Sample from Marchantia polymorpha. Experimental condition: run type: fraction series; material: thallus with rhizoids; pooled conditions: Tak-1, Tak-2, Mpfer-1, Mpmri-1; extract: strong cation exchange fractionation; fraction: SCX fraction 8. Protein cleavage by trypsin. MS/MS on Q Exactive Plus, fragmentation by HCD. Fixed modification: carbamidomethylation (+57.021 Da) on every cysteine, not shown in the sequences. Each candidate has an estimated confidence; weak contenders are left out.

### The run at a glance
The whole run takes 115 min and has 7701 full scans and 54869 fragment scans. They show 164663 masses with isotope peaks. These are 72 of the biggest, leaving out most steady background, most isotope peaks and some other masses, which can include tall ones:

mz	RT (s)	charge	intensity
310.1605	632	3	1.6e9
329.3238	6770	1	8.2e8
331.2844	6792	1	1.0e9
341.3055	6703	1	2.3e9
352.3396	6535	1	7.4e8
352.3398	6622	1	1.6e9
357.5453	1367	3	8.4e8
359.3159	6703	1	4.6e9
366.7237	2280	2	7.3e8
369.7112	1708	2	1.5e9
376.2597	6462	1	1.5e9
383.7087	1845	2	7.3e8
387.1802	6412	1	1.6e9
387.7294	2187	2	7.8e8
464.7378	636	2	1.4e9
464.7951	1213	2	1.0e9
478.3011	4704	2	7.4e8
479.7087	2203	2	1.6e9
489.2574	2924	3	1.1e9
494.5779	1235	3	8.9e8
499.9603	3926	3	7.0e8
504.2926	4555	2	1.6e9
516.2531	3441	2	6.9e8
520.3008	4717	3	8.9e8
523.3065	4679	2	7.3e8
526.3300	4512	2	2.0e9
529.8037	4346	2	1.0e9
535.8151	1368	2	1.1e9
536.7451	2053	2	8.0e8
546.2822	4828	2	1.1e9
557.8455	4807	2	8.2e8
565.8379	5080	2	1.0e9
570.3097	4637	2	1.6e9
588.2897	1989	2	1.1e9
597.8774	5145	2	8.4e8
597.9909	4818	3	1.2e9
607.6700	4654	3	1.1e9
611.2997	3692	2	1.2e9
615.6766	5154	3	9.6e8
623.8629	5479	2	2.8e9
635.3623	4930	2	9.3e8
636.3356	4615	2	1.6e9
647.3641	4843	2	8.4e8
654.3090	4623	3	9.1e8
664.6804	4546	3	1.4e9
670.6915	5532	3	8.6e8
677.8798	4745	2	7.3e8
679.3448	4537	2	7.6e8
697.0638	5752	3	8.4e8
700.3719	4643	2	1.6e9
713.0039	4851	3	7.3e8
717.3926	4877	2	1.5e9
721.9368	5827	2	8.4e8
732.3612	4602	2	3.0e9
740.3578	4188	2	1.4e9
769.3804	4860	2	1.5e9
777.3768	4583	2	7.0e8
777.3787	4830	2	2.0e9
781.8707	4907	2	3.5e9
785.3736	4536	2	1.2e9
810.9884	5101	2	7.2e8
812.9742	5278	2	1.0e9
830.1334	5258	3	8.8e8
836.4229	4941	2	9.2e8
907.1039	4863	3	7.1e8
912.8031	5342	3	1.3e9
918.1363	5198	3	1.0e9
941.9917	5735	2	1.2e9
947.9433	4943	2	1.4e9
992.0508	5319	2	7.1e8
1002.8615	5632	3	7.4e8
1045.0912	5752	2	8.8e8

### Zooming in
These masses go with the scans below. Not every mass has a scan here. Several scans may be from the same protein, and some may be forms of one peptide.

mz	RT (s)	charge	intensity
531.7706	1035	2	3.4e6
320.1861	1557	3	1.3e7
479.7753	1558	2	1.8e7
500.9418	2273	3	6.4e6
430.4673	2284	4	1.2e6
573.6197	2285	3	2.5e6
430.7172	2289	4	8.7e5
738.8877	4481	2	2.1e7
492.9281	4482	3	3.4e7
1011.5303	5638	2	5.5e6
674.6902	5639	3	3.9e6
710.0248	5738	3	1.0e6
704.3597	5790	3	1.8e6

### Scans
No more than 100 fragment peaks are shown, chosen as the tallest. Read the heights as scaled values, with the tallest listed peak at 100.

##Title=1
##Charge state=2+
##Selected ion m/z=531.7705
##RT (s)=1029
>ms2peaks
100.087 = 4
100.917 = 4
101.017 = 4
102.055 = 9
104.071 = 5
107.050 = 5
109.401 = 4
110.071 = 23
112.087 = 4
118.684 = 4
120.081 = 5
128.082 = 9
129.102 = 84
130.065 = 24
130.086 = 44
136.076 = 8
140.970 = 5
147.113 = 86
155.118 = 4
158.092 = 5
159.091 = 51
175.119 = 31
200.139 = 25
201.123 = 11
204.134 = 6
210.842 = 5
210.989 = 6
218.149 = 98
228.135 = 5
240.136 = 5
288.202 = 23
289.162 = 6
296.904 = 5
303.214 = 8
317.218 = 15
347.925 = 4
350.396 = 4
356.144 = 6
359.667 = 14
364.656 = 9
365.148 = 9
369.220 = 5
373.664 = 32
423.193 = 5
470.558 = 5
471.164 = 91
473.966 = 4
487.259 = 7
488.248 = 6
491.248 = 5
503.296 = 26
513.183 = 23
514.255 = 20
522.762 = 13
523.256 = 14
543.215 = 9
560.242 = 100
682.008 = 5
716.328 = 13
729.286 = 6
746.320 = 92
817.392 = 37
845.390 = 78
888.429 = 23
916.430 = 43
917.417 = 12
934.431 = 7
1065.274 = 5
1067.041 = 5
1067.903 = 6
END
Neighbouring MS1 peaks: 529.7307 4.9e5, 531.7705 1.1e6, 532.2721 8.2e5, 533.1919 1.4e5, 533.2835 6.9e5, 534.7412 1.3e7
Peptide call: RSSNDWVAK
Confidence: favoured, 80%
Other candidates: nothing close
Source protein: Photosystem II Psb27 protein (AXG93_4193s1040, A0A176W3U1), if the peptide is right
Labelled peaks: 147.113 = y1; 218.149 = y2; 317.218 = y3; 503.296 = y4; 560.242 = b5; 746.320 = b6; 373.664 = b6²⁺; 845.390 = b7; 423.193 = b7²⁺; 916.430 = b8; 129.102 = y1-H2O; 130.086 = y1-NH3; 200.139 = y2-H2O; 201.123 = y2-NH3; 543.215 = b5-NH3; 364.656 = b6-H2O²⁺; 365.148 = b6-NH3²⁺; 817.392 = a7; 888.429 = a8; 522.762 = precursor-H2O²⁺; 523.256 = precursor-NH3²⁺; 112.087 = imm R-NH3; 159.091 = imm W

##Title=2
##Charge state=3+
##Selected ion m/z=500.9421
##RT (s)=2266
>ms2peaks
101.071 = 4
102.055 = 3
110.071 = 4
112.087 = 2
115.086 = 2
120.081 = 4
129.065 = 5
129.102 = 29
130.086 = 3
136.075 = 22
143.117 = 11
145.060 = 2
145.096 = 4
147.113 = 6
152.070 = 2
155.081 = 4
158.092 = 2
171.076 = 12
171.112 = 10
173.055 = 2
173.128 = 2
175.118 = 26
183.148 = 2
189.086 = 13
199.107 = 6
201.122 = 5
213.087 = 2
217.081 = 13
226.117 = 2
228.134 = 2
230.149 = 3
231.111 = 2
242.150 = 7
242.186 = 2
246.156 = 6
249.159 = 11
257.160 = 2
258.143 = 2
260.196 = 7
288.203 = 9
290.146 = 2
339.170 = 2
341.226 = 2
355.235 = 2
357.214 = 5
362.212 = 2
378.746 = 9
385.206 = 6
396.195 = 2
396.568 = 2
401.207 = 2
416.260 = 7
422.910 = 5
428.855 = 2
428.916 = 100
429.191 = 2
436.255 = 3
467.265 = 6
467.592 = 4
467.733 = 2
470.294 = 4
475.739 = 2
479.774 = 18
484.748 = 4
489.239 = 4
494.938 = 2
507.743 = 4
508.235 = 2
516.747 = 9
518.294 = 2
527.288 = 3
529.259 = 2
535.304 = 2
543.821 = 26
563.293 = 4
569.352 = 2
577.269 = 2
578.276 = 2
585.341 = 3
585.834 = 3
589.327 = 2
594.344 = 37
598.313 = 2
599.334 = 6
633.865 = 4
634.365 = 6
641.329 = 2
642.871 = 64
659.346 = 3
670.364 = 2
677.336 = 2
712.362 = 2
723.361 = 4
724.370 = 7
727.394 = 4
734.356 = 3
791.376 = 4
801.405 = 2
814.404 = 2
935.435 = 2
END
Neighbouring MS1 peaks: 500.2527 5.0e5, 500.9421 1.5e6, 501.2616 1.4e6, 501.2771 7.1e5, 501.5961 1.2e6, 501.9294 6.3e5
Peptide call: TDPTKSDAVAALRR
Confidence: secure, 99%
Other candidates: nothing close
Source protein: Photosystem II Psb27 protein (AXG93_4193s1040, A0A176W3U1)
Labelled peaks: 175.118 = y1; 378.746 = y7²⁺; 436.255 = y8²⁺; 479.774 = y9²⁺; 543.821 = y10²⁺; 594.344 = y11²⁺; 396.568 = y11³⁺; 642.871 = y12²⁺; 428.916 = y12³⁺; 217.081 = b2; 529.259 = b11²⁺; 158.092 = y1-NH3; 569.352 = y5-NH3; 535.304 = y10-NH3²⁺; 585.341 = y11-H2O²⁺; 585.834 = y11-NH3²⁺; 633.865 = y12-H2O²⁺; 189.086 = a2; 494.938 = precursor-H2O³⁺; 242.150 = AVA internal; 341.226 = ALR internal; 355.235 = VAAL internal; 112.087 = imm R-NH3; 634.365 = y12-H2O²⁺ 13C
Another precursor seems to contribute: LKDLPGSGGNM(ox)QIR (3+, m/z 501.26): 242.186 = b2; 288.203 = y2; 357.214 = b3; 416.260 = y3; 470.294 = b4; 563.293 = y4; 677.336 = y5; 734.356 = y6; 791.376 = y7; 935.435 = y9

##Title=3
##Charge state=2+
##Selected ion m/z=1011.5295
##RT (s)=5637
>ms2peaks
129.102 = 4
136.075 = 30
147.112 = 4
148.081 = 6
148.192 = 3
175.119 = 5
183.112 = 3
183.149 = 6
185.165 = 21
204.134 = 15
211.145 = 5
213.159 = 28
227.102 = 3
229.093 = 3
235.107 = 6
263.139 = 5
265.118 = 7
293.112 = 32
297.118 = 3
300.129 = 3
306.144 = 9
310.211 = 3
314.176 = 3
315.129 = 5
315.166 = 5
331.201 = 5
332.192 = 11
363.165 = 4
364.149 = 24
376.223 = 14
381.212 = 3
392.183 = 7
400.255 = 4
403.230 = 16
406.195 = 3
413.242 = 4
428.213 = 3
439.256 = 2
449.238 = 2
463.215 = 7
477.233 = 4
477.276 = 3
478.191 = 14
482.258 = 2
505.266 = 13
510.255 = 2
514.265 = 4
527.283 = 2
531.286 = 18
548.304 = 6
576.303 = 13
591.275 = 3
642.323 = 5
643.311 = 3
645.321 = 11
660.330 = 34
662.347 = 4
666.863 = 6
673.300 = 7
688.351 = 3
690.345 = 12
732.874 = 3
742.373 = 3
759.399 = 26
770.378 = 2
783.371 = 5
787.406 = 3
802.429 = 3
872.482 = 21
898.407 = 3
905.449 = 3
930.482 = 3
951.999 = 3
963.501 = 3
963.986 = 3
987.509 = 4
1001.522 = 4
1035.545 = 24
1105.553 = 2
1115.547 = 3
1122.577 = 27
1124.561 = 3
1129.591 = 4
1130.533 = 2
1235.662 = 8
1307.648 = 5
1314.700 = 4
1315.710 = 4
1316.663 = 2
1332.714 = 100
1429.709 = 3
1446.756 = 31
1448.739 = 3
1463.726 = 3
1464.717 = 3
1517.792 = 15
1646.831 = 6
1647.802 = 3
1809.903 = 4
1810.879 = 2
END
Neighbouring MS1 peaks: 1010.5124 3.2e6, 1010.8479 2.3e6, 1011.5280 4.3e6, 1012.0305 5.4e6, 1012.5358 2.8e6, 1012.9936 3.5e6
Peptide call: LVYEANPLSYLVEQAQGK
Confidence: secure, 99%
Other candidates: nothing close
Source protein: fructose-bisphosphatase (AXG93_3882s1000, A0A176W1H0)
Labelled peaks: 147.112 = y1; 204.134 = y2; 332.192 = y3; 403.230 = y4; 531.286 = y5; 660.330 = y6; 759.399 = y7; 872.482 = y8; 1035.545 = y9; 1122.577 = y10; 1235.662 = y11; 1332.714 = y12; 666.863 = y12²⁺; 1446.756 = y13; 1517.792 = y14; 1646.831 = y15; 1809.903 = y16; 905.449 = y16²⁺; 213.159 = b2; 376.223 = b3; 505.266 = b4; 576.303 = b5; 690.345 = b6; 987.509 = b9; 129.102 = y1-H2O; 315.166 = y3-NH3; 514.265 = y5-NH3; 642.323 = y6-H2O; 742.373 = y7-NH3; 1105.553 = y10-NH3; 1314.700 = y12-H2O; 185.165 = a2; 548.304 = a5; 662.347 = a6; 183.149 = PL-CO internal; 211.145 = PL internal; 263.139 = VY internal; 265.118 = YE-CO internal; 293.112 = YE internal; 297.118 = EAN-H2O internal; 315.129 = EAN internal; 364.149 = YEA internal; 392.183 = VYE internal; 428.213 = VEQA internal; 463.215 = VYEA internal; 478.191 = YEAN internal; 136.075 = imm Y; 1315.710 = y12-H2O 13C

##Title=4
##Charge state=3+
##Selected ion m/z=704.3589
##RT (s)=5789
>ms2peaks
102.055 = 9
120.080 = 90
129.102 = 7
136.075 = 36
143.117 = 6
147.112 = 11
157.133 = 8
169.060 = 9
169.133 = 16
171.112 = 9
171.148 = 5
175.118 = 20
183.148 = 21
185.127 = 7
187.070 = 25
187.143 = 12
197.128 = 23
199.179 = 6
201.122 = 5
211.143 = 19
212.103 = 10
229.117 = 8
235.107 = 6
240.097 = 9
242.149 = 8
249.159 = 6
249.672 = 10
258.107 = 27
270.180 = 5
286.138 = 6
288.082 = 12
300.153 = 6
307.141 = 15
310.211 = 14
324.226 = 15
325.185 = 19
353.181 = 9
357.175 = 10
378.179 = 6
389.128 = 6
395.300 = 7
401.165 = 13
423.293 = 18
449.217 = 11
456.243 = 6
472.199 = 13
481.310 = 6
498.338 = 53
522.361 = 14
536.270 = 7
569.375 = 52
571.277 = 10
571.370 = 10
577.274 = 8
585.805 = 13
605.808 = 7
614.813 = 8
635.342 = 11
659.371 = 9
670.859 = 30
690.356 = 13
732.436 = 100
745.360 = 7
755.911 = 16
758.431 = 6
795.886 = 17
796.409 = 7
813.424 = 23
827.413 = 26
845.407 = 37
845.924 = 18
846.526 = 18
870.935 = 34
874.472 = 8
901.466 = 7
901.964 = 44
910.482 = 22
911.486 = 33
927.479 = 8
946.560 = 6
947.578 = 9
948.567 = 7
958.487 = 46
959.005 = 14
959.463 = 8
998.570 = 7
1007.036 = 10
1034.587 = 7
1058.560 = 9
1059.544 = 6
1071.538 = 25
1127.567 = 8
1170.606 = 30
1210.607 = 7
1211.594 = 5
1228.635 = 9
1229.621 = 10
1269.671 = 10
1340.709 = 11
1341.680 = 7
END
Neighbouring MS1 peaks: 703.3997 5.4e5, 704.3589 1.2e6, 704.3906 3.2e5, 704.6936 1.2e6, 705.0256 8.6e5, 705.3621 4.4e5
Peptide call: EGALDDGLAVVLMHLQAACK
Confidence: secure, 99%
Other candidates: nothing close
Source protein: fructose-bisphosphatase (AXG93_3882s1000, A0A176W1H0)
Labelled peaks: 147.112 = y1; 307.141 = y2; 378.179 = y3; 449.217 = y4; 577.274 = y5; 690.356 = y6; 827.413 = y7; 1071.538 = y9; 536.270 = y9²⁺; 1170.606 = y10; 585.805 = y10²⁺; 1269.671 = y11; 635.342 = y11²⁺; 1340.709 = y12; 670.859 = y12²⁺; 755.911 = y14²⁺; 813.424 = y15²⁺; 870.935 = y16²⁺; 927.479 = y17²⁺; 187.070 = b2; 258.107 = b3; 129.102 = y1-H2O; 169.060 = b2-H2O; 240.097 = b3-H2O; 353.181 = b4-H2O; 102.055 = a1; 242.149 = GAL internal; 270.180 = AVV internal; 286.138 = DGL internal; 288.082 = DDG internal; 300.153 = ALD internal; 357.175 = GALD internal; 401.165 = LDDG internal

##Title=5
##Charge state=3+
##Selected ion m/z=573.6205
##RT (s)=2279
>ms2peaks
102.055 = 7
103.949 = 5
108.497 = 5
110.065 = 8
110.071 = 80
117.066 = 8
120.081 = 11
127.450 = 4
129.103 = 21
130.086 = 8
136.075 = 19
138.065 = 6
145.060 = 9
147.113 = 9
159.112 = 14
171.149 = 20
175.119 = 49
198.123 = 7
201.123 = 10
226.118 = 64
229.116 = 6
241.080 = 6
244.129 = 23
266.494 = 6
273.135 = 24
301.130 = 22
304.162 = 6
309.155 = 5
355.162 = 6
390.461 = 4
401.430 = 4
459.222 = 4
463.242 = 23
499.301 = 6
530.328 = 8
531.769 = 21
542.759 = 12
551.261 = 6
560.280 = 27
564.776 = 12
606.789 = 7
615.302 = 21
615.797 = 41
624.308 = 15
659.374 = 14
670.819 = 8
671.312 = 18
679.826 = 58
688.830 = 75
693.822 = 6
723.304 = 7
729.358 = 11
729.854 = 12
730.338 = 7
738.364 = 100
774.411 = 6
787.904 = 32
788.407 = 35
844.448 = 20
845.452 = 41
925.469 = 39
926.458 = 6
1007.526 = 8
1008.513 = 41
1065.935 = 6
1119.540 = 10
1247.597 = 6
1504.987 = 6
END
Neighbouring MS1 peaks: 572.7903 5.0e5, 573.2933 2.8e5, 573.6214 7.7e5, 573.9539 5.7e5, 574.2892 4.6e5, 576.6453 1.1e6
Peptide call: GSVVEQGHHEELLER
Confidence: secure, 99%
Other candidates: nothing close
Source protein: Uncharacterized protein (AXG93_4905s1130, A0A176VJ22)
Labelled peaks: 175.119 = y1; 304.162 = y2; 530.328 = y4; 659.374 = y5; 788.407 = y6; 925.469 = y7; 463.242 = y7²⁺; 531.769 = y8²⁺; 1119.540 = y9; 560.280 = y9²⁺; 1247.597 = y10; 624.308 = y10²⁺; 688.830 = y11²⁺; 738.364 = y12²⁺; 787.904 = y13²⁺; 145.060 = b2; 244.129 = b3; 615.302 = y10-H2O²⁺; 615.797 = y10-NH3²⁺; 679.826 = y11-H2O²⁺; 729.358 = y12-H2O²⁺; 729.854 = y12-NH3²⁺; 226.118 = b3-H2O; 117.066 = a2; 201.123 = VE-CO internal; 229.116 = VE internal; 102.055 = imm E; 110.071 = imm H

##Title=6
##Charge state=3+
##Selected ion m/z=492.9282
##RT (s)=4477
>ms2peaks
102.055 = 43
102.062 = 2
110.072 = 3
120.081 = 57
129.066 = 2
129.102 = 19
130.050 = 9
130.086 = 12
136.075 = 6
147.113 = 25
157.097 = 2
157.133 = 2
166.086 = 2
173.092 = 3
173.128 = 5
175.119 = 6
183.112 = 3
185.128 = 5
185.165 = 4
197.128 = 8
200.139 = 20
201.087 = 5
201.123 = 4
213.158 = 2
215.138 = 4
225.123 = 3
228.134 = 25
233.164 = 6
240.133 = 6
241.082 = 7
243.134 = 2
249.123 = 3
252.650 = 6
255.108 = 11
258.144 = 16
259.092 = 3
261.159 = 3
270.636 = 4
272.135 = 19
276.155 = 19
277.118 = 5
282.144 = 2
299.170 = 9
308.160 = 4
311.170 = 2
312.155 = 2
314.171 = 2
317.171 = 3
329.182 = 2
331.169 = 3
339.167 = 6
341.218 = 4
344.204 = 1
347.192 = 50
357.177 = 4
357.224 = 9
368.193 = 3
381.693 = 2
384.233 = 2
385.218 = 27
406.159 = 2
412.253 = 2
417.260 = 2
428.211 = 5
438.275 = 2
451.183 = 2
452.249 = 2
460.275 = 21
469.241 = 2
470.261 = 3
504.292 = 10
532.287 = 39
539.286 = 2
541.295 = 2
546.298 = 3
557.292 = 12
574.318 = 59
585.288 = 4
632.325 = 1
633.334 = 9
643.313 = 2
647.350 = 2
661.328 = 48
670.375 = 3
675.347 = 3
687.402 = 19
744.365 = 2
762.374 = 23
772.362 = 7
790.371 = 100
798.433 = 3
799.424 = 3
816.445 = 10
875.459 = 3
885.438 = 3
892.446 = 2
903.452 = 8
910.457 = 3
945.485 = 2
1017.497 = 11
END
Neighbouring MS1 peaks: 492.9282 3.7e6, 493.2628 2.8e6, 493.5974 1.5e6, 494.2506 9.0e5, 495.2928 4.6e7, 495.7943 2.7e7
Peptide call: DRIFEEINIAEK
Confidence: secure, 99%
Other candidates: nothing close
Source protein: Photosystem II Psb27 protein (AXG93_4193s1040, A0A176W3U1)
Labelled peaks: 147.113 = y1; 276.155 = y2; 347.192 = y3; 460.275 = y4; 574.318 = y5; 687.402 = y6; 344.204 = y6²⁺; 816.445 = y7; 945.485 = y8; 272.135 = b2; 385.218 = b3; 532.287 = b4; 661.328 = b5; 331.169 = b5²⁺; 790.371 = b6; 903.452 = b7; 1017.497 = b8; 129.102 = y1-H2O; 130.086 = y1-NH3; 258.144 = y2-H2O; 329.182 = y3-H2O; 557.292 = y5-NH3; 670.375 = y6-NH3; 798.433 = y7-H2O; 799.424 = y7-NH3; 255.108 = b2-NH3; 368.193 = b3-NH3; 643.313 = b5-H2O; 772.362 = b6-H2O; 885.438 = b7-H2O; 357.224 = a3; 504.292 = a4; 633.334 = a5; 762.374 = a6; 875.459 = a7; 157.133 = IA-CO internal; 173.092 = AE-CO internal; 185.128 = IA internal; 200.139 = IN-CO internal; 201.087 = AE internal; 215.138 = EI-CO internal; 225.123 = EI-H2O internal; 228.134 = IN internal; 233.164 = IF-CO internal; 241.082 = EE-H2O internal; 243.134 = EI internal; 249.123 = FE-CO internal; 259.092 = EE internal; 261.159 = IF internal; 277.118 = FE internal; 299.170 = NIA internal; 314.171 = IAE internal; 339.167 = EIN-H2O internal; 341.218 = INI internal; 357.177 = EIN internal; 406.159 = FEE internal; 412.253 = INIA internal; 417.260 = RIF internal; 428.211 = NIAE internal; 470.261 = EINI internal; 546.298 = RIFE internal; 102.055 = imm E; 120.081 = imm F

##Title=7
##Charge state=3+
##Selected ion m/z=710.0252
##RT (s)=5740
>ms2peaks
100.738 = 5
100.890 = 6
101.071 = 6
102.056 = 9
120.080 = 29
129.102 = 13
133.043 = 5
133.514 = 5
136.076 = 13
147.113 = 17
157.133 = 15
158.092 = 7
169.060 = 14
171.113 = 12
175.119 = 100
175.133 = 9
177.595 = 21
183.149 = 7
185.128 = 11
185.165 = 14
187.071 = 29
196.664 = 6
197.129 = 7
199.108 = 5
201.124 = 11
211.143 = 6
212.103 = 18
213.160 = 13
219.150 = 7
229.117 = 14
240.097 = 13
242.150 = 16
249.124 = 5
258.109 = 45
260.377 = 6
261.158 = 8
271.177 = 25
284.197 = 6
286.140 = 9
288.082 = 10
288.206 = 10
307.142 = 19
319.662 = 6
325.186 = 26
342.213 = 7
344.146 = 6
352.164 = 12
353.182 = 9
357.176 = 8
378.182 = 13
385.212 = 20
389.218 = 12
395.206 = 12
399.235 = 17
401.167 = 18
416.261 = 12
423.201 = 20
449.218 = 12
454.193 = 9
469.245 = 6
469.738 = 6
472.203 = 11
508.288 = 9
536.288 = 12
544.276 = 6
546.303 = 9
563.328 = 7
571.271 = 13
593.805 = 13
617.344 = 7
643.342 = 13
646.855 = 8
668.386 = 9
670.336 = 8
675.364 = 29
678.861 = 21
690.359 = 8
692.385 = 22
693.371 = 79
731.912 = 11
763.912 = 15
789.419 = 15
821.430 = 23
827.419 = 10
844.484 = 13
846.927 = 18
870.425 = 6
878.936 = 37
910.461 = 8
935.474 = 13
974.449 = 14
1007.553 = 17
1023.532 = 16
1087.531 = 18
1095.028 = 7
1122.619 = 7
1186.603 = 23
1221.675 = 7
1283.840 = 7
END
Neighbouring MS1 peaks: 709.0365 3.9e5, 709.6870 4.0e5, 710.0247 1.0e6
Peptide call: EGALDDGLAVVLM(ox)HLQAACK as its M+1 isotope
Confidence: secure, 99%
Other candidates: nothing close
Source protein: fructose-bisphosphatase (AXG93_3882s1000, A0A176W1H0)
Labelled peaks: 147.113 = y1; 307.142 = y2; 378.182 = y3; 449.218 = y4; 690.359 = y6; 827.419 = y7; 974.449 = y8; 1087.531 = y9; 544.276 = y9²⁺; 1186.603 = y10; 593.805 = y10²⁺; 643.342 = y11²⁺; 678.861 = y12²⁺; 763.912 = y14²⁺; 821.430 = y15²⁺; 878.936 = y16²⁺; 935.474 = y17²⁺; 187.071 = b2; 258.109 = b3; 129.102 = y1-H2O; 910.461 = y8-CH4SO; 1221.675 = y11-CH4SO; 670.336 = y12-NH3²⁺; 731.912 = y14-CH4SO²⁺; 870.425 = y16-NH3²⁺; 169.060 = b2-H2O; 240.097 = b3-H2O; 353.182 = b4-H2O; 102.056 = a1; 242.150 = GAL internal; 284.197 = LAV internal; 286.140 = DGL internal; 288.082 = DDG internal; 344.146 = LDD internal; 357.176 = GALD internal; 401.167 = LDDG internal; 101.071 = imm Q; 133.043 = imm C(cam)

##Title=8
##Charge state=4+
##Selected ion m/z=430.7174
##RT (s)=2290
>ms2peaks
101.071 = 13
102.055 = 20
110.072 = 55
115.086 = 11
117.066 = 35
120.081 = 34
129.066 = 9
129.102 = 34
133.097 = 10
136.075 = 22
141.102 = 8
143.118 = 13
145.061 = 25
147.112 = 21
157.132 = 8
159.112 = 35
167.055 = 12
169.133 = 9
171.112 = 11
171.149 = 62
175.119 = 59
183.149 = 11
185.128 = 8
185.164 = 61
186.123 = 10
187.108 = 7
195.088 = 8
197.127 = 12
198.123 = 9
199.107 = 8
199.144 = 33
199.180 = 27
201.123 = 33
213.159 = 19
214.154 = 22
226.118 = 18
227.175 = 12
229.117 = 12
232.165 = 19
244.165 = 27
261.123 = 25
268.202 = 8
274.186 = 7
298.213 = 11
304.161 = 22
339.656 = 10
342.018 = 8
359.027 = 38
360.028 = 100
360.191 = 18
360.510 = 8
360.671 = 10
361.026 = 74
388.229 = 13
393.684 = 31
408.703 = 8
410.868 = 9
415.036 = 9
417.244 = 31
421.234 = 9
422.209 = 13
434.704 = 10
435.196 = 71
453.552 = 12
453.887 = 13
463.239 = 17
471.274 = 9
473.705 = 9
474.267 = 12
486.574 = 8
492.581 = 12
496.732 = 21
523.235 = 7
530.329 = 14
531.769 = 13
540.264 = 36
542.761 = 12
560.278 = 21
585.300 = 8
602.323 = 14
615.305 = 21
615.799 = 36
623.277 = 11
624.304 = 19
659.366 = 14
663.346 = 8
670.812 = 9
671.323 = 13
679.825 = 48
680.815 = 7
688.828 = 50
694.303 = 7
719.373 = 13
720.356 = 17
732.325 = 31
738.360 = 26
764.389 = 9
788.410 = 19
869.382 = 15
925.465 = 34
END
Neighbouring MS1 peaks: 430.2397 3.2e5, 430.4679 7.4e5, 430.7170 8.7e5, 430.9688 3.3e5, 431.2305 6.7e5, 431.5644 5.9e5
Peptide call: GSVVEQGHHEELLER as its M+1 isotope
Confidence: secure, 99%
Other candidates: nothing close
Source protein: Uncharacterized protein (AXG93_4905s1130, A0A176VJ22)
Labelled peaks: 175.119 = y1; 304.161 = y2; 417.244 = y3; 530.329 = y4; 659.366 = y5; 788.410 = y6; 925.465 = y7; 463.239 = y7²⁺; 531.769 = y8²⁺; 560.278 = y9²⁺; 624.304 = y10²⁺; 688.828 = y11²⁺; 738.360 = y12²⁺; 492.581 = y12³⁺; 145.061 = b2; 615.305 = y10-H2O²⁺; 615.799 = y10-NH3²⁺; 679.825 = y11-H2O²⁺; 226.118 = b3-H2O; 117.066 = a2; 101.071 = imm Q; 102.055 = imm E; 110.072 = imm H

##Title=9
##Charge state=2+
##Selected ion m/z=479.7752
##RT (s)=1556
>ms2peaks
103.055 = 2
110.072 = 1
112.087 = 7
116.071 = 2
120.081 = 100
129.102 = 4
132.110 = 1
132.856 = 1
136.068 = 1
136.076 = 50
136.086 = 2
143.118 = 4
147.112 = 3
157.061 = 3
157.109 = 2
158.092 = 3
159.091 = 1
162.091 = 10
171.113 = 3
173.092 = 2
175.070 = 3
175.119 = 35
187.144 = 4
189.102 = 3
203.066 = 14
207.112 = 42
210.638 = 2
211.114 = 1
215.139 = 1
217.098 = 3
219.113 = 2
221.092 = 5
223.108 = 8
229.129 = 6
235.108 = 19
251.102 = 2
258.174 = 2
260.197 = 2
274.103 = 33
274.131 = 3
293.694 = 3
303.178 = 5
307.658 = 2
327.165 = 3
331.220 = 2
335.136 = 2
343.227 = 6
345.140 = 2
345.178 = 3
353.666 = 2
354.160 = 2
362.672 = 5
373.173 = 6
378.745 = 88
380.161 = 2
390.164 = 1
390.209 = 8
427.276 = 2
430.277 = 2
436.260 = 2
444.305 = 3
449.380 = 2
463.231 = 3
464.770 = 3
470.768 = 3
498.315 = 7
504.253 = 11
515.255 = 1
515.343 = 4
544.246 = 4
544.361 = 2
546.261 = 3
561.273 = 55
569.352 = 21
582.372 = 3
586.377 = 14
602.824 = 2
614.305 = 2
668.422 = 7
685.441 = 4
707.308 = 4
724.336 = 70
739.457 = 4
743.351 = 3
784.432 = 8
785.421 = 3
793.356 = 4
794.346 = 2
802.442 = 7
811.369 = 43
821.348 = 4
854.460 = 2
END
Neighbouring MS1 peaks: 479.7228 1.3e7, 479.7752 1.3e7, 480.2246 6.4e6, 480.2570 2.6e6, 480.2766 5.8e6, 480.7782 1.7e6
Relative to scan 2, the neutral mass is about 542.27 Da lighter. Recurring here: that scan's y1, y7²⁺ and y8²⁺.
Peptide call: SDAVAALRR
Confidence: secure, 99%
Other candidates: nothing close
Source protein: Photosystem II Psb27 protein (AXG93_4193s1040, A0A176W3U1)
Labelled peaks: 175.119 = y1; 331.220 = y2; 444.305 = y3; 515.343 = y4; 258.174 = y4²⁺; 586.377 = y5; 293.694 = y5²⁺; 685.441 = y6; 343.227 = y6²⁺; 378.745 = y7²⁺; 436.260 = y8²⁺; 203.066 = b2; 274.103 = b3; 373.173 = b4; 784.432 = b8; 157.109 = y1-H2O; 158.092 = y1-NH3; 427.276 = y3-NH3; 498.315 = y4-NH3; 569.352 = y5-NH3; 668.422 = y6-NH3; 739.457 = y7-NH3; 175.070 = a2; 345.178 = a4; 470.768 = precursor-H2O²⁺; 112.087 = imm R-NH3
Another precursor seems to contribute: FSYGNSGAR (2+, m/z 479.72): 235.108 = b2; 303.178 = y3; 390.209 = y4; 504.253 = y5; 561.273 = y6; 724.336 = y7; 811.369 = y8

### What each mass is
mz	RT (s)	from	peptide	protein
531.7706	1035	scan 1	RSSNDWVAK (uncertain)	Photosystem II Psb27 protein (A0A176W3U1), if the peptide is right
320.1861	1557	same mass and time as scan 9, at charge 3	SDAVAALRR	Photosystem II Psb27 protein (A0A176W3U1)
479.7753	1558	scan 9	SDAVAALRR	Photosystem II Psb27 protein (A0A176W3U1)
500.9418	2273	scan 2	TDPTKSDAVAALRR	Photosystem II Psb27 protein (A0A176W3U1)
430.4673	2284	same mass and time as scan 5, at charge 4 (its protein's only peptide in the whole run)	GSVVEQGHHEELLER	Uncharacterized protein (A0A176VJ22) (rests on one peptide)
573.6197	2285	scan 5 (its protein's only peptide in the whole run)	GSVVEQGHHEELLER	Uncharacterized protein (A0A176VJ22) (rests on one peptide)
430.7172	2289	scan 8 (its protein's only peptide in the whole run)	GSVVEQGHHEELLER as its M+1 isotope	Uncharacterized protein (A0A176VJ22) (rests on one peptide)
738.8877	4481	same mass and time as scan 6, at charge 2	DRIFEEINIAEK	Photosystem II Psb27 protein (A0A176W3U1)
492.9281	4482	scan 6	DRIFEEINIAEK	Photosystem II Psb27 protein (A0A176W3U1)
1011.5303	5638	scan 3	LVYEANPLSYLVEQAQGK	fructose-bisphosphatase (A0A176W1H0)
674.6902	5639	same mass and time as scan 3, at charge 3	LVYEANPLSYLVEQAQGK	fructose-bisphosphatase (A0A176W1H0)
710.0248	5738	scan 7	EGALDDGLAVVLM(ox)HLQAACK as its M+1 isotope	fructose-bisphosphatase (A0A176W1H0)
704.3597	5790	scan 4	EGALDDGLAVVLMHLQAACK	fructose-bisphosphatase (A0A176W1H0)

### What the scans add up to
- Scans 2, 6 and 9: 3 peptides of Photosystem II Psb27 protein (AXG93_4193s1040, A0A176W3U1). These scans cover residues 200-213 and 263-274 of its 296 residues. Scan 1 may belong here too.
- Scans 3, 4 and 7: 2 peptides of fructose-bisphosphatase (AXG93_3882s1000, A0A176W1H0). These scans cover residues 87-106 and 343-360 of its 409 residues.